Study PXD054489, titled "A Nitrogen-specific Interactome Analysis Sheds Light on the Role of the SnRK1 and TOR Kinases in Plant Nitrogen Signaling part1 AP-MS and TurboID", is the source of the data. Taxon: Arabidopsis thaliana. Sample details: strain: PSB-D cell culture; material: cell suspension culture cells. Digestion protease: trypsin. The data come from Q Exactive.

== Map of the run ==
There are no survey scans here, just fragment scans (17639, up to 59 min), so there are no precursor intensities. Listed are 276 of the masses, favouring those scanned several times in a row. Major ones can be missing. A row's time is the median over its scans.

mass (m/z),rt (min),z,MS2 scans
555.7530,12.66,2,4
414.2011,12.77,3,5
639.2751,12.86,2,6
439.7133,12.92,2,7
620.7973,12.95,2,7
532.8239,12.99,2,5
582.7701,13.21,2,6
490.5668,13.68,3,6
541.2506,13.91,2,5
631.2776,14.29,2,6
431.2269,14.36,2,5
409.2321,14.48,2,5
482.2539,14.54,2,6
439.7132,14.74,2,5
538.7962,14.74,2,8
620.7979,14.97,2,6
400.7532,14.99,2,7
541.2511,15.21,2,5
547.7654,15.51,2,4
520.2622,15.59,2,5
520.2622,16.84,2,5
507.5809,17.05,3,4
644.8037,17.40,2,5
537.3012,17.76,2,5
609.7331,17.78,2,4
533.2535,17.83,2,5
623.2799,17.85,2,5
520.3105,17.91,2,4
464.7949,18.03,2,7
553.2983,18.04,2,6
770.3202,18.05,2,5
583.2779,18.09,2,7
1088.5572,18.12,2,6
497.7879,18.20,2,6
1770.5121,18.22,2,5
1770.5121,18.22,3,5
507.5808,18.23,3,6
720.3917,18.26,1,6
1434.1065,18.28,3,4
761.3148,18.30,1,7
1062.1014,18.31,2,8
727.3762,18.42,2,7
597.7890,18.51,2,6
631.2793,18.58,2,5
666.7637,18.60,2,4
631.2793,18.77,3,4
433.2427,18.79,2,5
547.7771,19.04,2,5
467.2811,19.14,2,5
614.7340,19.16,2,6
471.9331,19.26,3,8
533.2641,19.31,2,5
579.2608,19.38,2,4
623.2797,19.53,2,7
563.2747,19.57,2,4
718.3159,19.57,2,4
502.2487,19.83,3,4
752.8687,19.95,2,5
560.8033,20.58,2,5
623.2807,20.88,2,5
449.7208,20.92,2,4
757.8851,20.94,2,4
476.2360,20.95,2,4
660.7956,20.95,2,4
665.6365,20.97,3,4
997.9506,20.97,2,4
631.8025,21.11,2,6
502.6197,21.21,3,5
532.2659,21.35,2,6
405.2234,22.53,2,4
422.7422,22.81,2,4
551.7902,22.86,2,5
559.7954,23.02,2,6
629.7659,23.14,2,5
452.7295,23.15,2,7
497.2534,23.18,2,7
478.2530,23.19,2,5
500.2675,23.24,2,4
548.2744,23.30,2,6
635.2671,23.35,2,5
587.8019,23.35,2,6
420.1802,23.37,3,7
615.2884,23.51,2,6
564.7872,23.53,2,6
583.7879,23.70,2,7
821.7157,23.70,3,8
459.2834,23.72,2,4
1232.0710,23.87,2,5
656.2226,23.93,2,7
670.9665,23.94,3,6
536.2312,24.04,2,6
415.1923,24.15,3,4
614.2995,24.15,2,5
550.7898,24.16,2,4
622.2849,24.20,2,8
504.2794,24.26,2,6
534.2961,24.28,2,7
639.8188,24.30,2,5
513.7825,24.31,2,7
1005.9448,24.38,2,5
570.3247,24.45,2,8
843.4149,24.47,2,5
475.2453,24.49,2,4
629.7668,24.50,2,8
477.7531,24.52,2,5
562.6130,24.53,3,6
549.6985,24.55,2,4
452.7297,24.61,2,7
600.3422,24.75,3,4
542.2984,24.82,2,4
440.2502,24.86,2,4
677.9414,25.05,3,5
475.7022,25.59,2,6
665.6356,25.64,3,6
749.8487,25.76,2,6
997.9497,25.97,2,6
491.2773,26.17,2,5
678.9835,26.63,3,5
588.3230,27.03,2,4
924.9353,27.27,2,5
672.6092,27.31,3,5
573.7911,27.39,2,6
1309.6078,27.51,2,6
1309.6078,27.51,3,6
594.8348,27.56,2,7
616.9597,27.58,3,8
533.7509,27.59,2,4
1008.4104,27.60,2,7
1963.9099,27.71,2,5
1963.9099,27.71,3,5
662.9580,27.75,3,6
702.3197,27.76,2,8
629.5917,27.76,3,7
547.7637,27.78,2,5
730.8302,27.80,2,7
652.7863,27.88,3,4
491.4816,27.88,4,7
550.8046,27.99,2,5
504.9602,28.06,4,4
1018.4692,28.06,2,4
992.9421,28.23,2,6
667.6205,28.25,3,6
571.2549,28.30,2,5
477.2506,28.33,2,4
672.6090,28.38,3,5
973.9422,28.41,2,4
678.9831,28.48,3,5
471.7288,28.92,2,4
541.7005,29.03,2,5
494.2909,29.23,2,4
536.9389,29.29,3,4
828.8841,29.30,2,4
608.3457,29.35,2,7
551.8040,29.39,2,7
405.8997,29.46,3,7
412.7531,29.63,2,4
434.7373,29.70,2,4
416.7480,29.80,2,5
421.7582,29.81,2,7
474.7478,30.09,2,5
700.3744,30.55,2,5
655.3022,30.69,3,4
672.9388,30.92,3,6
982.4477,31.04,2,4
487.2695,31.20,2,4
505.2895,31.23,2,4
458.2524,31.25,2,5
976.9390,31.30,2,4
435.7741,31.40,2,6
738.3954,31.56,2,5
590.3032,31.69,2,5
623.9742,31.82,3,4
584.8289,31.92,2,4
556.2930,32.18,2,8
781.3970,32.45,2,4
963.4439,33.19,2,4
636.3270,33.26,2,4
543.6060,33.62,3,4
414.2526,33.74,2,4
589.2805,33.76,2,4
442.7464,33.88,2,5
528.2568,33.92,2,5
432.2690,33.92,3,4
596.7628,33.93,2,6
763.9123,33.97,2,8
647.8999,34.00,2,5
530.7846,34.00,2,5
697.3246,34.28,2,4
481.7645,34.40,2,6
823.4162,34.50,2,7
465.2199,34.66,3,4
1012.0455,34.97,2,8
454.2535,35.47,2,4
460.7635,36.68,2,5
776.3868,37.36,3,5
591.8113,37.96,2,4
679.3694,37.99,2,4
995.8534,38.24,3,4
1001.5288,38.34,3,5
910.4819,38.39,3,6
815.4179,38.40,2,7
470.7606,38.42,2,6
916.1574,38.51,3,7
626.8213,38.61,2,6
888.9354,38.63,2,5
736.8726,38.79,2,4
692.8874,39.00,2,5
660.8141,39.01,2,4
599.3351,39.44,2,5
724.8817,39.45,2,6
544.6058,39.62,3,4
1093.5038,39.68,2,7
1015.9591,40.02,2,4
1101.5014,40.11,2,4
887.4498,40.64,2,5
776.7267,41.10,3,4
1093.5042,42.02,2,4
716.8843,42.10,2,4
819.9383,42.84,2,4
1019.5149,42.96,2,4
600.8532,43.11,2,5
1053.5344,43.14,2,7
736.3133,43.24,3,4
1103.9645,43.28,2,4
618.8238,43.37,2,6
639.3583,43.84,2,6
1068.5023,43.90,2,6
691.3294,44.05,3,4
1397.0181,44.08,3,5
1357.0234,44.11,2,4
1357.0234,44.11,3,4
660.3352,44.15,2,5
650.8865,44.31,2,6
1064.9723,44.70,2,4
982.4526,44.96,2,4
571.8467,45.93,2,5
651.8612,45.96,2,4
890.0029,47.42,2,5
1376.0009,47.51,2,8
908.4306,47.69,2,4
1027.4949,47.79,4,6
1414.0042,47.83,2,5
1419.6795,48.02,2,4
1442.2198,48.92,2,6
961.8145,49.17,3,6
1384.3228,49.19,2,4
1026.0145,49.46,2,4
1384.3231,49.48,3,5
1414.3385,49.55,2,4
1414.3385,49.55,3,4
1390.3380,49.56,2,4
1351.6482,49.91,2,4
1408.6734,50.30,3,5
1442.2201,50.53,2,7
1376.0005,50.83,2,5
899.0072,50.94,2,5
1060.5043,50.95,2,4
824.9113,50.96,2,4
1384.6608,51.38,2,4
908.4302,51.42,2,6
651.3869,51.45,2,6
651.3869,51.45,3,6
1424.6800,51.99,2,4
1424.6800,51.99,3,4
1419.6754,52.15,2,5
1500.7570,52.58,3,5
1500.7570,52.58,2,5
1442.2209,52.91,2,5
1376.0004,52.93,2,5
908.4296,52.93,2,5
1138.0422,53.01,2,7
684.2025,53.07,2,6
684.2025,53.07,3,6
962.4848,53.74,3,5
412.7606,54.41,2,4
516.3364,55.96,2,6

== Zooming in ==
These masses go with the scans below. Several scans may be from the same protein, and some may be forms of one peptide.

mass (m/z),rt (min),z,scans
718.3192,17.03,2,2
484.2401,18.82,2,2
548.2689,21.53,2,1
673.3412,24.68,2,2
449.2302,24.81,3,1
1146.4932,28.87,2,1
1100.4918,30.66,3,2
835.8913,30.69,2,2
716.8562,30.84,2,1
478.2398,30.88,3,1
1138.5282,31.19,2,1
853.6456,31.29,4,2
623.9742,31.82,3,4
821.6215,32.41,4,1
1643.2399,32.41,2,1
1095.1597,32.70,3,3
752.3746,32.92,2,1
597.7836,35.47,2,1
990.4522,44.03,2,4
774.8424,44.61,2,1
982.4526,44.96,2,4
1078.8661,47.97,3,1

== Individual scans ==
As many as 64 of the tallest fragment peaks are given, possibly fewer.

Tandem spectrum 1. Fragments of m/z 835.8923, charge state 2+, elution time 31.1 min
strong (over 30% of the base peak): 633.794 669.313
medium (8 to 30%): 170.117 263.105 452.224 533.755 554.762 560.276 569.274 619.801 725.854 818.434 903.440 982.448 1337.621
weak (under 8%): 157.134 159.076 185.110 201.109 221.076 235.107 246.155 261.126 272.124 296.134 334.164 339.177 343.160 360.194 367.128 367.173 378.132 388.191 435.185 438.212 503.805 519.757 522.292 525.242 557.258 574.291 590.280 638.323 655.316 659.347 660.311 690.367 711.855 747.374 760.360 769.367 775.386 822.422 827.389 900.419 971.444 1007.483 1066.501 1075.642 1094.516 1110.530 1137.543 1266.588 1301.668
Best candidate: SAAHASLHQYAEALSD - 0.99
Explained peaks:
y2: 221.076
y3: 334.164
b2: 159.076
b4: 367.173
b5: 438.212
b6: 525.242
b7: 638.323
b8: 775.386
b8²⁺: 388.191
b9: 903.440
b9²⁺: 452.224
b10: 1066.501
b10²⁺: 533.755
b11: 1137.543
b11²⁺: 569.274
b12: 1266.588
b12²⁺: 633.794
b13: 1337.621
b13²⁺: 669.313
b14²⁺: 725.854
b15²⁺: 769.367
b11-H2O²⁺: 560.276
b13-H2O²⁺: 660.311
b15-H2O²⁺: 760.360
a4: 339.177
YA internal: 235.107
AEA internal: 272.124
HAS internal: 296.134
YAEA internal: 435.185

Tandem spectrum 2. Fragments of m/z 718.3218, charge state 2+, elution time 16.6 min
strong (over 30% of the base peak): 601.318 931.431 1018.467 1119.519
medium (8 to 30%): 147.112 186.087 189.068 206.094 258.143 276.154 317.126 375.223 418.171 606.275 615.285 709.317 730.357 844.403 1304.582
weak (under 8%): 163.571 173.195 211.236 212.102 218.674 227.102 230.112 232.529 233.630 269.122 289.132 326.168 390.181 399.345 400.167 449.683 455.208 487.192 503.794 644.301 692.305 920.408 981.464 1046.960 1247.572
Best candidate: MGQTSSNEPEVEK - 0.99
Explained peaks:
y1: 147.112
y2: 276.154
y3: 375.223
y5: 601.318
y6: 730.357
y7: 844.403
y8: 931.431
y9: 1018.467
y10: 1119.519
y11: 1247.572
y12: 1304.582
b2: 189.068
b3: 317.126
b4: 418.171
y2-H2O: 258.143
y11-H2O²⁺: 615.285
b4-H2O: 400.167
b5-H2O: 487.192
a3: 289.132
a4: 390.181
precursor-H2O²⁺: 709.317
GQ internal: 186.087
QT-H2O internal: 212.102
EP internal: 227.102
QT internal: 230.112
PEV internal: 326.168

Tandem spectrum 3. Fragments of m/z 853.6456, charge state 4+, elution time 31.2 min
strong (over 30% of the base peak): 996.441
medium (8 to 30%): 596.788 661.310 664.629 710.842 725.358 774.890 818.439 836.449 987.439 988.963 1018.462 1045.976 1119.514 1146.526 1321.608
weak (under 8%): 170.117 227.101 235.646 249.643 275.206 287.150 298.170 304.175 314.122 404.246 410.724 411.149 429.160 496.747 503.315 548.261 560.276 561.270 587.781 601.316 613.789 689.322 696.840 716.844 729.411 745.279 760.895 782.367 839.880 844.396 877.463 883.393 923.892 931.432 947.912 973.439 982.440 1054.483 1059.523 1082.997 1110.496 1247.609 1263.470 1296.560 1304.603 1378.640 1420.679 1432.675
Best candidate: FRPPPPQGDEAEVPESDMGQTSSNEPEVEKK - 0.99
Explained peaks:
y2: 275.206
y3: 404.246
y4: 503.315
y6: 729.411
y9: 1059.523
y11: 1247.609
y13: 1432.675
y13²⁺: 716.844
y14²⁺: 782.367
y15²⁺: 839.880
y16²⁺: 883.393
y17²⁺: 947.912
y18²⁺: 996.441
y18³⁺: 664.629
y19²⁺: 1045.976
y20²⁺: 1110.496
y24²⁺: 1296.560
b2: 304.175
b4²⁺: 249.643
b5²⁺: 298.170
b7²⁺: 410.724
b8: 877.463
b9²⁺: 496.747
b10²⁺: 561.270
b11²⁺: 596.788
b12: 1321.608
b12²⁺: 661.310
b13: 1420.679
b13²⁺: 710.842
y18-H2O²⁺: 987.439
b2-NH3: 287.150
b11-H2O²⁺: 587.781
PE internal: 227.101
PESD internal: 429.160

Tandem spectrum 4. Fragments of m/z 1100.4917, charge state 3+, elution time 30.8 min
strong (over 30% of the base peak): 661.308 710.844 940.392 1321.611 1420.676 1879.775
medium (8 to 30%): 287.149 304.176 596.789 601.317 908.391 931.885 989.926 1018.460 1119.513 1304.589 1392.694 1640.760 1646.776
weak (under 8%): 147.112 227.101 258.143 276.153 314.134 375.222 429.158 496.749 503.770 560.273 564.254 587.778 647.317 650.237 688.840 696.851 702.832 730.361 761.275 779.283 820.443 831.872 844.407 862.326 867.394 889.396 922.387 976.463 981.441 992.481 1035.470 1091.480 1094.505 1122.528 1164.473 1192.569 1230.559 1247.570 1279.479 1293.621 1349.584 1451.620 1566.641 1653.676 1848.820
Relative to scan 3, this peptide measures about 112.10 Da lighter. Recurring here: that scan's b2, b9²⁺, b11²⁺, b12, b12²⁺, b13 and b13²⁺. Moved by the same mass, divided by the ion's charge: scan 3's y18²⁺ to 940.392 (y17²⁺ here), y19²⁺ to 989.926 (y18²⁺ here).
Best candidate: FRPPPPQGDEAEVPESDM(+15.99)GQTSSNEPEVEK - 0.99
Explained peaks:
y1: 147.112
y2: 276.153
y3: 375.222
y5: 601.317
y6: 730.361
y7: 844.407
y9: 1018.460
y10: 1119.513
y11: 1247.570
y12: 1304.589
y13: 1451.620
y14: 1566.641
y15: 1653.676
y17: 1879.775
y17²⁺: 940.392
y18²⁺: 989.926
b2: 304.176
b7: 820.443
b9: 992.481
b9²⁺: 496.749
b11: 1192.569
b11²⁺: 596.789
b12: 1321.611
b12²⁺: 661.308
b13: 1420.676
b13²⁺: 710.844
b15: 1646.776
b17: 1848.820
y2-H2O: 258.143
y17-CH4SO²⁺: 908.391
y17-NH3²⁺: 931.885
b2-NH3: 287.149
b11-H2O²⁺: 587.778
a12: 1293.621
PE internal: 227.101
PES internal: 314.134
PESD internal: 429.158

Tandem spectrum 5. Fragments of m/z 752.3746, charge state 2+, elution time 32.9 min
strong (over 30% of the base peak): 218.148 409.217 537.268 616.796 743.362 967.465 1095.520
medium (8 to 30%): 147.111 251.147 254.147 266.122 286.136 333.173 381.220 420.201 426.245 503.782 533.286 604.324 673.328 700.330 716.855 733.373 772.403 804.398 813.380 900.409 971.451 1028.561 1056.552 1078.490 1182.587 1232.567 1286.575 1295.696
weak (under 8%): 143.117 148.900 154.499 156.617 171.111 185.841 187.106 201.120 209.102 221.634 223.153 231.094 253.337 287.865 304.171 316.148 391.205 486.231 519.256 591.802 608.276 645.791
Best candidate: ASLHQYAEALSDAK - 0.99
Explained peaks:
y1: 147.111
y2: 218.148
y3: 333.173
y4: 420.201
y5: 533.286
y6: 604.324
y7: 733.373
y8: 804.398
y9: 967.465
y10: 1095.520
y11: 1232.567
y11²⁺: 616.796
y12²⁺: 673.328
y13²⁺: 716.855
b4: 409.217
b5: 537.268
b6: 700.330
b8: 900.409
b9: 971.451
b9²⁺: 486.231
b12: 1286.575
y2-NH3: 201.120
y3-NH3: 316.148
y10-NH3: 1078.490
y11-NH3²⁺: 608.276
b3-H2O: 254.147
b4-H2O: 391.205
b5-H2O: 519.256
a4: 381.220
precursor-H2O²⁺: 743.362
LH-CO internal: 223.153
LH internal: 251.147
HQ internal: 266.122

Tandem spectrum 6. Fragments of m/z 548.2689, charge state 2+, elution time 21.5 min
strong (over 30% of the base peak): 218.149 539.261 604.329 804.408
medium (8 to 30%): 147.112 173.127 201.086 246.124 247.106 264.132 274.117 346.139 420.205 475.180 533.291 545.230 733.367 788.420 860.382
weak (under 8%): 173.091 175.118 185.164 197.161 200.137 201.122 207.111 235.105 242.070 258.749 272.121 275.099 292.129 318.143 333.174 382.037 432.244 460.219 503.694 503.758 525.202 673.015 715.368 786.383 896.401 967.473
Relative to scan 5, this peptide measures about 408.21 Da lighter. The peaks in common include that scan's y2, y3, y4, y5, y6, y7, y8 and y9.
Best candidate: QYAEALSDAK - 0.99
Explained peaks:
y1: 147.112
y2: 218.149
y3: 333.174
y4: 420.205
y5: 533.291
y6: 604.329
y7: 733.367
y8: 804.408
y9: 967.473
b2: 292.129
y2-H2O: 200.137
y2-NH3: 201.122
y7-H2O: 715.368
b2-H2O: 274.117
b2-NH3: 275.099
b3-NH3: 346.139
b4-NH3: 475.180
b5-H2O: 545.230
b8-H2O: 860.382
a2: 264.132
precursor-H2O²⁺: 539.261
AE-CO internal: 173.091
AE internal: 201.086
YA-CO internal: 207.111
YA internal: 235.105
AEA internal: 272.121

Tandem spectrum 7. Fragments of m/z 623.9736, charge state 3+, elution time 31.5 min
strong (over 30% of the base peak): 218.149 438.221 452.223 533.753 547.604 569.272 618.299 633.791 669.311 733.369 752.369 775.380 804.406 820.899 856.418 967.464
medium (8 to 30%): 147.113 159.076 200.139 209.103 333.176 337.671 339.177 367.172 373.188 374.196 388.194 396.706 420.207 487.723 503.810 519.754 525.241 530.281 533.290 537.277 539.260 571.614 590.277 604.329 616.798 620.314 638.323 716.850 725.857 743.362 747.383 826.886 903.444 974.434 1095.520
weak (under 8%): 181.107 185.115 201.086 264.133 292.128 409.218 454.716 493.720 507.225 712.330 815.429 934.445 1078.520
Against scan 1, this peptide measures about 199.13 Da heavier. Shared peaks include that scan's b8²⁺, b9, b9²⁺, b10²⁺, b11²⁺, b12²⁺, b13²⁺ and b14²⁺. Moved by the same mass: scan 1's y2 to 420.207 (y4 here), y3 to 533.290 (y5 here).
Best candidate: SAAHASLHQYAEALSDAK - 0.99
Explained peaks:
y1: 147.113
y2: 218.149
y3: 333.176
y4: 420.207
y5: 533.290
y6: 604.329
y7: 733.369
y8: 804.406
y9: 967.464
y10: 1095.520
y11²⁺: 616.798
y13²⁺: 716.850
y14²⁺: 752.369
y15²⁺: 820.899
y15³⁺: 547.604
y16²⁺: 856.418
b2: 159.076
b4: 367.172
b6: 525.241
b7: 638.323
b8: 775.380
b8²⁺: 388.194
b9: 903.444
b9²⁺: 452.223
b10²⁺: 533.753
b11²⁺: 569.272
b12²⁺: 633.791
b13²⁺: 669.311
b14²⁺: 725.857
b16²⁺: 826.886
y2-H2O: 200.139
y10-H2O²⁺: 539.260
y14-H2O²⁺: 743.362
b6-H2O: 507.225
b7-H2O: 620.314
a4: 339.177
a8: 747.383
precursor-NH3³⁺: 618.299
AH-CO internal: 181.107
AE internal: 201.086
AH internal: 209.103
QY-CO internal: 264.133
QY internal: 292.128
HASL internal: 409.218

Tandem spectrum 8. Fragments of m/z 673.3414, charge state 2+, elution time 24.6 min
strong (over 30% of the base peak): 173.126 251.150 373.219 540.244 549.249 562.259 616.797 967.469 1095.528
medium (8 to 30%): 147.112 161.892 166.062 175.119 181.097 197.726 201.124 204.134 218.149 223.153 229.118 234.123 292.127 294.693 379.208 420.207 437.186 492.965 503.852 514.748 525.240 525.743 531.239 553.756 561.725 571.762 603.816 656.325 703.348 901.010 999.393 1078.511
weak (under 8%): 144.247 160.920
Compared with scan 5, the neutral mass is about 158.07 Da lighter. The peaks in common include scan 5's y1, y2, y4, y9, y10 and y11²⁺. Moved by the same mass: that scan's b4 to 251.150 (b2 here), b5 to 379.208 (b3 here).
Best candidate: LHQYAEALSDAK - 0.99
Explained peaks:
y1: 147.112
y2: 218.149
y4: 420.207
y9: 967.469
y10: 1095.528
y11²⁺: 616.797
b2: 251.150
b3: 379.208
y2-NH3: 201.124
y10-NH3: 1078.511
b4-NH3: 525.240
a2: 223.153

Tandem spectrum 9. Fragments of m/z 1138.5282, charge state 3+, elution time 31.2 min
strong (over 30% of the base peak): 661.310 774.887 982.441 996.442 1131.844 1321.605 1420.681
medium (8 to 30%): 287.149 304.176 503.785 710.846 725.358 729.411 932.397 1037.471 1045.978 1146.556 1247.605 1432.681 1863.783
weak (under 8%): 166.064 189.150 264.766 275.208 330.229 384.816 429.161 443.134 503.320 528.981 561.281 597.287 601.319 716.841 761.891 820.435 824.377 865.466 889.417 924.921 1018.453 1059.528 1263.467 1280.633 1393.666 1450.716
Best candidate: FRPPPPQGDEAEVPESDMGQTSSNEPEVEKK isolated at M+2 - 0.90
Explained peaks:
y2: 275.208
y4: 503.320
y6: 729.411
y9: 1059.528
y10: 1146.556
y11: 1247.605
y13: 1432.681
y13²⁺: 716.841
y18²⁺: 996.442
y19²⁺: 1045.978
b2: 304.176
b7: 820.435
b12: 1321.605
b12²⁺: 661.310
b13: 1420.681
b13²⁺: 710.846
b17²⁺: 924.921
y19-NH3²⁺: 1037.471
b2-NH3: 287.149
precursor-H2O³⁺: 1131.844
PESD internal: 429.161

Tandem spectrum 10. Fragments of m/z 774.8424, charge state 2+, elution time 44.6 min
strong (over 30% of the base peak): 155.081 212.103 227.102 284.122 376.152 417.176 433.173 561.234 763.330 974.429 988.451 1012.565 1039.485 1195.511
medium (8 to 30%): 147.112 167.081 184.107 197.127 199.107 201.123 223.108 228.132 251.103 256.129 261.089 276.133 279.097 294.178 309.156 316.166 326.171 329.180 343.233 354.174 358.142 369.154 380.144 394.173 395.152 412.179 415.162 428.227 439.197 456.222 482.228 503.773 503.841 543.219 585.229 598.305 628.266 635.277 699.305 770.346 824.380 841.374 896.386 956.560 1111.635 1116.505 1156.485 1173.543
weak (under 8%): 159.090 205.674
Best candidate: AAPNPFGDAFQGPEM - 0.99
Explained peaks:
y2: 279.097
y3: 376.152
y4: 433.173
y5: 561.234
y11: 1195.511
b4: 354.174
b6: 598.305
b8: 770.346
b9: 841.374
b10: 988.451
b11: 1116.505
b12: 1173.543
y2-H2O: 261.089
y3-H2O: 358.142
y4-H2O: 415.162
y5-H2O: 543.219
b12-NH3: 1156.485
GPE internal: 284.122
PNP internal: 309.156
QGPE internal: 412.179
PFGD internal: 417.176
PNPF internal: 456.222
PFGDAF internal: 635.277

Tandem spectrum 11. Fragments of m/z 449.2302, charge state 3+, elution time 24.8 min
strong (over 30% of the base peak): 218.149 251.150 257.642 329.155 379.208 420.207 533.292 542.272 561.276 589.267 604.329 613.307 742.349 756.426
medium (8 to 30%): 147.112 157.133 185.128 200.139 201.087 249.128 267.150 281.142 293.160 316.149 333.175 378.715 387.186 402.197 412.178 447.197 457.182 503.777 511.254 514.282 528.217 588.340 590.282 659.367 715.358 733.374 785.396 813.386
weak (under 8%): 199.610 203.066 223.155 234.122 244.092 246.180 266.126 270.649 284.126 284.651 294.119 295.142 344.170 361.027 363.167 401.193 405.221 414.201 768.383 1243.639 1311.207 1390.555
Same neutral mass as scan 8, in a different charge state and at about the same time. The peaks in common include that scan's b2, b3, y1, y2 and y4.
Best candidate: LHQYAEALSDAK - 0.99
Explained peaks:
y1: 147.112
y2: 218.149
y3: 333.175
y4: 420.207
y5: 533.292
y5²⁺: 267.150
y6: 604.329
y7: 733.374
b2: 251.150
b3: 379.208
b4: 542.272
b5: 613.307
b6: 742.349
b7: 813.386
y2-H2O: 200.139
y3-NH3: 316.149
y4-H2O: 402.197
y7-H2O: 715.358
b6-NH3²⁺: 363.167
a2: 223.155
a7: 785.396
AL-CO internal: 157.133
AL internal: 185.128
AE internal: 201.087
SD internal: 203.066
HQ internal: 266.126
ALSD internal: 387.186

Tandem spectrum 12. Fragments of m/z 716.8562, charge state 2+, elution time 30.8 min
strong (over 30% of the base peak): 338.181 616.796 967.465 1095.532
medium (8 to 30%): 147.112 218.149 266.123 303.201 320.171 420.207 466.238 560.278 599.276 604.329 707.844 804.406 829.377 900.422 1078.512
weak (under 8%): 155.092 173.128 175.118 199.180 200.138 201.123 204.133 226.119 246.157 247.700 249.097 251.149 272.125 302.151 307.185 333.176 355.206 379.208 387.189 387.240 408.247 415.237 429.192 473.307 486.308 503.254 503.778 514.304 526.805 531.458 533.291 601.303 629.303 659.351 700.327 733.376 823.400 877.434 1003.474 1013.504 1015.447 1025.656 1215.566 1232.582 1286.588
Against scan 5, this peptide measures about 71.04 Da lighter. Recurring here: scan 5's y5, y6, y7, y8, y9, y10, y11 and y11²⁺. Moved by the same mass: scan 5's b4 to 338.181 (b3 here), b5 to 466.238 (b4 here), b6 to 629.303 (b5 here), b8 to 829.377 (b7 here), b9 to 900.422 (b8 here).
Best candidate: SLHQYAEALSDAK - 0.99
Explained peaks:
y1: 147.112
y2: 218.149
y3: 333.176
y4: 420.207
y5: 533.291
y6: 604.329
y7: 733.376
y8: 804.406
y9: 967.465
y10: 1095.532
y11: 1232.582
y11²⁺: 616.796
b2: 201.123
b3: 338.181
b4: 466.238
b5: 629.303
b7: 829.377
b8: 900.422
b9: 1013.504
b11: 1215.566
b12: 1286.588
y2-H2O: 200.138
y10-NH3: 1078.512
b3-H2O: 320.171
b11-H2O²⁺: 599.276
a2: 173.128
a5: 601.303
precursor-H2O²⁺: 707.844
LH internal: 251.149
HQ internal: 266.123
AEA internal: 272.125
LHQ internal: 379.208

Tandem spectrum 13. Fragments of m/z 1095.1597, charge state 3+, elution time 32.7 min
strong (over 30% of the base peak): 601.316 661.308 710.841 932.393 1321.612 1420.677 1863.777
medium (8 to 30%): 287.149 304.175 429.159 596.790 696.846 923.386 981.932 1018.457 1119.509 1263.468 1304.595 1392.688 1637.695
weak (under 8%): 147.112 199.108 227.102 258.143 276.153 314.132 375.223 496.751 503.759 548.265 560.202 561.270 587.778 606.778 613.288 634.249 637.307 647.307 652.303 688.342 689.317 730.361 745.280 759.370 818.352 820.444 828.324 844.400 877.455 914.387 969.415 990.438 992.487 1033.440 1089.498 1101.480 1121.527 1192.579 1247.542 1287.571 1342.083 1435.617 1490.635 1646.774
Compared with scan 4, the neutral mass is about 16.00 Da lighter. The peaks in common include scan 4's y2, y3, y5, y6, y7, y9, y10 and y12. Shifted by that mass, divided by the ion's charge: that scan's y13 to 1435.617, y15 to 1637.695, y17 to 1863.777, y17²⁺ to 932.393, y18²⁺ to 981.932.
Best candidate: FRPPPPQGDEAEVPESDMGQTSSNEPEVEK - 0.99
Explained peaks:
y1: 147.112
y2: 276.153
y3: 375.223
y5: 601.316
y6: 730.361
y7: 844.400
y9: 1018.457
y10: 1119.509
y12: 1304.595
y13: 1435.617
y15: 1637.695
y17: 1863.777
y17²⁺: 932.393
y18²⁺: 981.932
y28²⁺: 1490.635
b2: 304.175
b7: 820.444
b8: 877.455
b9: 992.487
b9²⁺: 496.751
b10: 1121.527
b10²⁺: 561.270
b11: 1192.579
b11²⁺: 596.790
b12: 1321.612
b12²⁺: 661.308
b13: 1420.677
b13²⁺: 710.841
b14²⁺: 759.370
b15: 1646.774
b18²⁺: 990.438
b25²⁺: 1342.083
y2-H2O: 258.143
y12-NH3: 1287.571
y17-H2O²⁺: 923.386
b2-NH3: 287.149
b11-H2O²⁺: 587.778
b12-H2O²⁺: 652.303
a13: 1392.688
PE-CO internal: 199.108
PE internal: 227.102
PES internal: 314.132
PESD internal: 429.159
PESDM internal: 560.202

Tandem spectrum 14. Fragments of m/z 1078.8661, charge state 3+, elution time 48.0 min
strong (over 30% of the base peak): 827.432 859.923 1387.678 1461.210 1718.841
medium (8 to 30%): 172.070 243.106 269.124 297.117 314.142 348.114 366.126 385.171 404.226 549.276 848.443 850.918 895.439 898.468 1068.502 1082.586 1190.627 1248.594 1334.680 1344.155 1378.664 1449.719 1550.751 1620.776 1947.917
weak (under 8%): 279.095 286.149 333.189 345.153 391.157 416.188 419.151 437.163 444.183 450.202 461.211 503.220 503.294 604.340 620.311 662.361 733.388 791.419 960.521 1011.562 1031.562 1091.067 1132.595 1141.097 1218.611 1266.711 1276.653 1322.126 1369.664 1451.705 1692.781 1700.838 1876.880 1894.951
Best candidate: GNAAFSSGDFTTAINHFTEAIALAPTNHVLF - 0.90
Explained peaks:
y7: 827.432
y8: 898.468
y9: 1011.562
y10: 1082.586
y12: 1266.711
y17: 1894.951
y21²⁺: 1141.097
y25²⁺: 1344.155
y26²⁺: 1387.678
y27²⁺: 1461.210
b2: 172.070
b3: 243.106
b4: 314.142
b5: 461.211
y26-H2O²⁺: 1378.664
b4-NH3: 297.117
b5-NH3: 444.183
a4: 286.149
PTNH internal: 450.202
PTNHV internal: 549.276

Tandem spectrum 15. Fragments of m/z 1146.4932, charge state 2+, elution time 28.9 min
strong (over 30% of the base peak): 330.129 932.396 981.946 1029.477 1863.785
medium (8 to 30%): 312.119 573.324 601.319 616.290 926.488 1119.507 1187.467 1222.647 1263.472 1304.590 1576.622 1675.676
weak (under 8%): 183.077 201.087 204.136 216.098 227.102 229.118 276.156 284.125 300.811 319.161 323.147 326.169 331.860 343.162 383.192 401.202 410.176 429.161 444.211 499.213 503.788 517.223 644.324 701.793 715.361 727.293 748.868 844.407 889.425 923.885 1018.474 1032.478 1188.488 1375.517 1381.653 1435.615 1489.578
Compared with scan 2, the neutral mass is about 856.34 Da heavier. Recurring here: that scan's y2, y5, y7, y9, y10 and y12.
Best candidate: EAEVPESDMGQTSSNEPEVEK - 0.98
Explained peaks:
y2: 276.156
y5: 601.319
y7: 844.407
y9: 1018.474
y10: 1119.507
y12: 1304.590
y13: 1435.615
y17: 1863.785
y17²⁺: 932.396
y18²⁺: 981.946
b2: 201.087
b3: 330.129
y17-NH3²⁺: 923.885
b2-H2O: 183.077
b3-H2O: 312.119
PE internal: 227.102
EV internal: 229.118
EVP internal: 326.169
PESD internal: 429.161

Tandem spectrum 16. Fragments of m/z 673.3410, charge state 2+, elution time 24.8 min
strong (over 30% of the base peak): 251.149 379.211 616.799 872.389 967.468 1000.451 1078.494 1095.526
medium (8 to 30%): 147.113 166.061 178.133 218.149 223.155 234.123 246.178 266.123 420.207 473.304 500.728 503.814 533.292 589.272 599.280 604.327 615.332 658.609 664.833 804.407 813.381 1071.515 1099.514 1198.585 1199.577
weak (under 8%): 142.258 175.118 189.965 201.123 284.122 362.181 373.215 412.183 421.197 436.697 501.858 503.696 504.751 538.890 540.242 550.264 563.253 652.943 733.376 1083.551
Same precursor as scan 8 and at about the same time. Shared peaks include scan 8's b2, b3, y1, y2, y4, y9, y10 and y11²⁺.
Best candidate: LHQYAEALSDAK - 0.99
Explained peaks:
y1: 147.113
y2: 218.149
y4: 420.207
y5: 533.292
y6: 604.327
y7: 733.376
y8: 804.407
y9: 967.468
y10: 1095.526
y11²⁺: 616.799
b2: 251.149
b3: 379.211
b7: 813.381
b11: 1199.577
y2-NH3: 201.123
y10-NH3: 1078.494
b3-NH3: 362.181
a2: 223.155
precursor-NH3²⁺: 664.833
HQ internal: 266.123

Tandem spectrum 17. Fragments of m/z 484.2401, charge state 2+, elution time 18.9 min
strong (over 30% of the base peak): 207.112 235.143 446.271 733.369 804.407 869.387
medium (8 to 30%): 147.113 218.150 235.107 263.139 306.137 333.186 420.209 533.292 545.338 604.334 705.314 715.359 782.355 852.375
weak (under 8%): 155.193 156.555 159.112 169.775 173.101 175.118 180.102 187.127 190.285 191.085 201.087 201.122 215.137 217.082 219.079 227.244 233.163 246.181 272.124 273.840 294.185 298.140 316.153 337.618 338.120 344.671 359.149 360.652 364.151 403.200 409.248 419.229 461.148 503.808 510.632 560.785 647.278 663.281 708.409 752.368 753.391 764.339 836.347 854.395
Against scan 6, this peptide measures about 128.06 Da lighter. Recurring here: that scan's y1, y2, y4, y5, y6, y7 and y8.
Best candidate: YAEALSDAK - 0.99
Explained peaks:
y1: 147.113
y2: 218.150
y4: 420.209
y5: 533.292
y6: 604.334
y7: 733.369
y8: 804.407
b2: 235.107
b3: 364.151
y2-NH3: 201.122
y3-NH3: 316.153
y7-H2O: 715.359
a2: 207.112
AEA internal: 272.124

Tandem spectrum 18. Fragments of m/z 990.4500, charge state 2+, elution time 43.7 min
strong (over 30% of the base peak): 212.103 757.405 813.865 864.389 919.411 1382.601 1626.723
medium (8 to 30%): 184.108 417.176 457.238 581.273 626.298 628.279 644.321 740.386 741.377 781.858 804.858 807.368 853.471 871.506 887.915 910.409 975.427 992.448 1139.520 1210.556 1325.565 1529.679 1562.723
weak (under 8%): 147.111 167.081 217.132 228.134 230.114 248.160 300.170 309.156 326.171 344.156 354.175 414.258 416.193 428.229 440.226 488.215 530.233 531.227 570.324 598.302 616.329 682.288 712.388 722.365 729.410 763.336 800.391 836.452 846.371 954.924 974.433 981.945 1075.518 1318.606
Against scan 10, this peptide measures about 431.22 Da heavier. Shared peaks include scan 10's b4 and b6. Shifted by that mass: that scan's y3 to 807.368 (y6 here), y4 to 864.389 (y7 here), y5 to 992.448 (y8 here), y11 to 1626.723 (y14 here).
Best candidate: AAPNPFGDAFQGPEM(+15.99)WTK - 0.98
Explained peaks:
y1: 147.111
y2: 248.160
y4: 581.273
y6: 807.368
y7: 864.389
y8: 992.448
y9: 1139.520
y10: 1210.556
y12: 1382.601
y13: 1529.679
y14: 1626.723
y14²⁺: 813.865
y16²⁺: 919.411
y17²⁺: 954.924
b4: 354.175
b6: 598.302
y7-CH4SO: 800.391
y7-H2O: 846.371
y8-H2O: 974.433
y8-NH3: 975.427
y9-CH4SO: 1075.518
y12-CH4SO: 1318.606
y14-CH4SO: 1562.723
y14-H2O²⁺: 804.858
y16-H2O²⁺: 910.409
precursor-NH3²⁺: 981.945
PN-CO internal: 184.108
PN internal: 212.103
PNP internal: 309.156
NPFG internal: 416.193
PFGD internal: 417.176
PFGDA internal: 488.215

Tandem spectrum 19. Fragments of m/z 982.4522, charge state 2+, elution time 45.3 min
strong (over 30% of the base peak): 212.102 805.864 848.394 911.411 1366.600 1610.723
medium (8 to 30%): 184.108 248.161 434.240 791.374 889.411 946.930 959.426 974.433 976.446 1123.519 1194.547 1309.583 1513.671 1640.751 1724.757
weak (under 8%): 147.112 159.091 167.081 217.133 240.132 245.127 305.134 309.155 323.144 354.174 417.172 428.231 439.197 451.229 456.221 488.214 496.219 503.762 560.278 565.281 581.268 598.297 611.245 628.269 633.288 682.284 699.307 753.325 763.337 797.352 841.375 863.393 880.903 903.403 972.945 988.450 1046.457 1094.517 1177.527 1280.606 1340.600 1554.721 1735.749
Relative to scan 18, this peptide measures about 16.00 Da lighter. Recurring here: that scan's b4, b6, y1 and y2. Moved by the same mass: that scan's y4 to 565.281, y6 to 791.374, y7 to 848.394, y8 to 976.446, y9 to 1123.519.
Best candidate: AAPNPFGDAFQGPEMWTK - 0.99
Explained peaks:
y1: 147.112
y2: 248.161
y3: 434.240
y4: 565.281
y6: 791.374
y7: 848.394
y8: 976.446
y9: 1123.519
y10: 1194.547
y11: 1309.583
y12: 1366.600
y13: 1513.671
y14: 1610.723
y14²⁺: 805.864
y15: 1724.757
y16²⁺: 911.411
y17²⁺: 946.930
b3: 240.132
b4: 354.174
b5: 451.229
b6: 598.297
b9: 841.375
b10: 988.450
y8-NH3: 959.426
y10-NH3: 1177.527
y14-NH3²⁺: 797.352
b6-NH3: 581.268
b8-NH3: 753.325
PN-CO internal: 184.108
PN internal: 212.102
PF-CO internal: 217.133
PF internal: 245.127
PNP internal: 309.155
PFGD internal: 417.172
PNPF internal: 456.221
PFGDA internal: 488.214
PNPFGD internal: 628.269
W immonium: 159.091
Looks chimeric with: NAHSATTWSGQYVGGAEAR [z=2] - b3 323.144, y6 560.278, y11 1094.517, y16 1640.751

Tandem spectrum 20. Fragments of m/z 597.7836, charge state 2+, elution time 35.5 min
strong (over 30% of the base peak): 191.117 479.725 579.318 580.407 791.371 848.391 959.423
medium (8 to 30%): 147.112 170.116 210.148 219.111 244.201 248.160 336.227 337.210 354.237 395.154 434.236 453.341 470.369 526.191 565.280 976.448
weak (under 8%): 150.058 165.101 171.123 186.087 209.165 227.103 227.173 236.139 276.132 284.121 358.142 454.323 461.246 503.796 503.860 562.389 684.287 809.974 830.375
Compared with scan 19, the neutral mass is about 769.34 Da lighter. The peaks in common include scan 19's y1, y2, y3, y4, y6, y7 and y8. Moved by the same mass: scan 19's b10 to 219.111 (b2 here).
Best candidate: AFQGPEMWTK - 0.99
Explained peaks:
y1: 147.112
y2: 248.160
y3: 434.236
y4: 565.280
y6: 791.371
y7: 848.391
y8: 976.448
b2: 219.111
y7-H2O: 830.375
y8-NH3: 959.423
y8-H2O²⁺: 479.725
a2: 191.117
QG internal: 186.087
PE internal: 227.103
FQ internal: 276.132
GPE internal: 284.121
PEM internal: 358.142

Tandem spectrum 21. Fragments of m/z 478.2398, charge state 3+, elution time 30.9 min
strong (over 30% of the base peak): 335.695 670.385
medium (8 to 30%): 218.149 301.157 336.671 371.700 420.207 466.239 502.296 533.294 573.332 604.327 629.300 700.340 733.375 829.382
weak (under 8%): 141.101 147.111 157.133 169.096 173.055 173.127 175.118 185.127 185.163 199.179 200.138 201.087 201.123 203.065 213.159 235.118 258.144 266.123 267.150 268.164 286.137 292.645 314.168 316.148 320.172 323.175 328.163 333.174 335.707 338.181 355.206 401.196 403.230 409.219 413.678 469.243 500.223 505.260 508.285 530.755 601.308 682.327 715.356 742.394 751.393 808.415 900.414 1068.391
Same neutral mass as scan 12, at another charge and at about the same time. Shared peaks include that scan's b8, y1, y2, y3, y4, y5, y6 and y7.
Best candidate: SLHQYAEALSDAK - 0.99
Explained peaks:
y1: 147.111
y2: 218.149
y3: 333.174
y4: 420.207
y5: 533.294
y5²⁺: 267.150
y6: 604.327
y7: 733.375
b2: 201.123
b3: 338.181
b4: 466.239
b5: 629.300
b6: 700.340
b7: 829.382
b8: 900.414
y2-H2O: 200.138
y3-NH3: 316.148
y5-H2O²⁺: 258.144
y7-H2O: 715.356
b3-H2O: 320.172
b6-H2O: 682.327
a2: 173.127
a5: 601.308
EAL internal: 314.168
HQYA internal: 500.223

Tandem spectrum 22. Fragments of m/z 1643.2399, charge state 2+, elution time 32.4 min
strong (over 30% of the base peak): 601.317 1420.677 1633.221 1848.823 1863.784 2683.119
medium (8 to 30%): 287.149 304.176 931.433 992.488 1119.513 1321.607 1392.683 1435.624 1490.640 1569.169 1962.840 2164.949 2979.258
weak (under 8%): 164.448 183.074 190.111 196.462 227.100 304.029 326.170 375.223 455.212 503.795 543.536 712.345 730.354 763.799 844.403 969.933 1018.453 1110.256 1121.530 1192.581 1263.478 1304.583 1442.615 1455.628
Best candidate: FRPPPPQGDEAEVPESDMGQTSSNEPEVEK isolated at M+2 - 0.99
Explained peaks:
y3: 375.223
y5: 601.317
y6: 730.354
y7: 844.403
y8: 931.433
y9: 1018.453
y10: 1119.513
y12: 1304.583
y13: 1435.624
y17: 1863.784
y18: 1962.840
y28²⁺: 1490.640
b2: 304.176
b9: 992.488
b10: 1121.530
b11: 1192.581
b12: 1321.607
b13: 1420.677
b17: 1848.823
b20: 2164.949
b25: 2683.119
b29²⁺: 1569.169
y6-H2O: 712.345
b2-NH3: 287.149
a13: 1392.683
precursor-H2O²⁺: 1633.221
PE internal: 227.100
EVP internal: 326.170
EVPE internal: 455.212

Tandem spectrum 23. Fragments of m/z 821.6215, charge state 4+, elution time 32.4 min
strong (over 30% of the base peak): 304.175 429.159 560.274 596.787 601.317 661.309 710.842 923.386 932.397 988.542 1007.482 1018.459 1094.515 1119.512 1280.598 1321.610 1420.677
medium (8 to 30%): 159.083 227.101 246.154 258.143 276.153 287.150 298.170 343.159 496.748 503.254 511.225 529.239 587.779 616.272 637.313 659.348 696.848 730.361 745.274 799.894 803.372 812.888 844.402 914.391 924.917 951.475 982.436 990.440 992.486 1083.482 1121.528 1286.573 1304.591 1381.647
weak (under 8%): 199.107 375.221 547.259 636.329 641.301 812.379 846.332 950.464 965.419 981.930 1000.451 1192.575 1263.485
Same neutral mass as scan 13, in a different charge state and at about the same time. The peaks in common include scan 13's y5, y6, y7, y9, y10, y12, y17²⁺ and y18²⁺.
Best candidate: FRPPPPQGDEAEVPESDMGQTSSNEPEVEK - 0.99
Explained peaks:
y2: 276.153
y3: 375.221
y5: 601.317
y6: 730.361
y7: 844.402
y9: 1018.459
y10: 1119.512
y12: 1304.591
y17²⁺: 932.397
y18²⁺: 981.930
b2: 304.175
b5²⁺: 298.170
b9: 992.486
b9²⁺: 496.748
b10: 1121.528
b11: 1192.575
b11²⁺: 596.787
b12: 1321.610
b12²⁺: 661.309
b13: 1420.677
b13²⁺: 710.842
b17²⁺: 924.917
b18²⁺: 990.440
y2-H2O: 258.143
y9-H2O: 1000.451
y12-H2O: 1286.573
y17-H2O²⁺: 923.386
b2-NH3: 287.150
b11-H2O²⁺: 587.779
PE-CO internal: 199.107
PE internal: 227.101
PESD internal: 429.159
y18²⁺+i: 982.436

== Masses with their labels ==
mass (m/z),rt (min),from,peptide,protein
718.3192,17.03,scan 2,MGQTSSNEPEVEK,a variant or close relative of HOP1
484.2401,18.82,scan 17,YAEALSDAK,HOP1
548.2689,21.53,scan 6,QYAEALSDAK,HOP1
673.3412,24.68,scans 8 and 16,LHQYAEALSDAK,HOP1
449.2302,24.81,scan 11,LHQYAEALSDAK,HOP1
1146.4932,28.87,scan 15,EAEVPESDMGQTSSNEPEVEK,a variant or close relative of HOP1
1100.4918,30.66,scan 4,FRPPPPQGDEAEVPESDM(+15.99)GQTSSNEPEVEK,a variant or close relative of HOP1
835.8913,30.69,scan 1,SAAHASLHQYAEALSD,HOP1
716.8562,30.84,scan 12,SLHQYAEALSDAK,HOP1
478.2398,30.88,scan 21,SLHQYAEALSDAK,HOP1
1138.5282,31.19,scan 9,FRPPPPQGDEAEVPESDMGQTSSNEPEVEKK isolated at M+2,a variant or close relative of HOP1
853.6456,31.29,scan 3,FRPPPPQGDEAEVPESDMGQTSSNEPEVEKK,a variant or close relative of HOP1
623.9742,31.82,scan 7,SAAHASLHQYAEALSDAK,HOP1
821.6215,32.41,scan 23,FRPPPPQGDEAEVPESDMGQTSSNEPEVEK,a variant or close relative of HOP1
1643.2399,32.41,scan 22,FRPPPPQGDEAEVPESDMGQTSSNEPEVEK isolated at M+2,a variant or close relative of HOP1
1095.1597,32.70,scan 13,FRPPPPQGDEAEVPESDMGQTSSNEPEVEK,a variant or close relative of HOP1
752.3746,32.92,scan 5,ASLHQYAEALSDAK,HOP1
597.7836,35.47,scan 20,AFQGPEMWTK,HOP1
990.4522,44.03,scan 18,AAPNPFGDAFQGPEM(+15.99)WTK,HOP1
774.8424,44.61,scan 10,AAPNPFGDAFQGPEM,HOP1
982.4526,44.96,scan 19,AAPNPFGDAFQGPEMWTK,HOP1
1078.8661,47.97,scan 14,GNAAFSSGDFTTAINHFTEAIALAPTNHVLF,HOP1

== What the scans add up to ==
- Scans 1, 2, 3, 4, 5, 6, 7, 8, 9, 10, 11, 12, 13, 14, 15, 16, 17, 18, 19, 20, 21, 22 and 23: 15 peptides of Hsp70-Hsp90 organizing protein 1 (HOP1, Q9LNB6) or of its close relatives.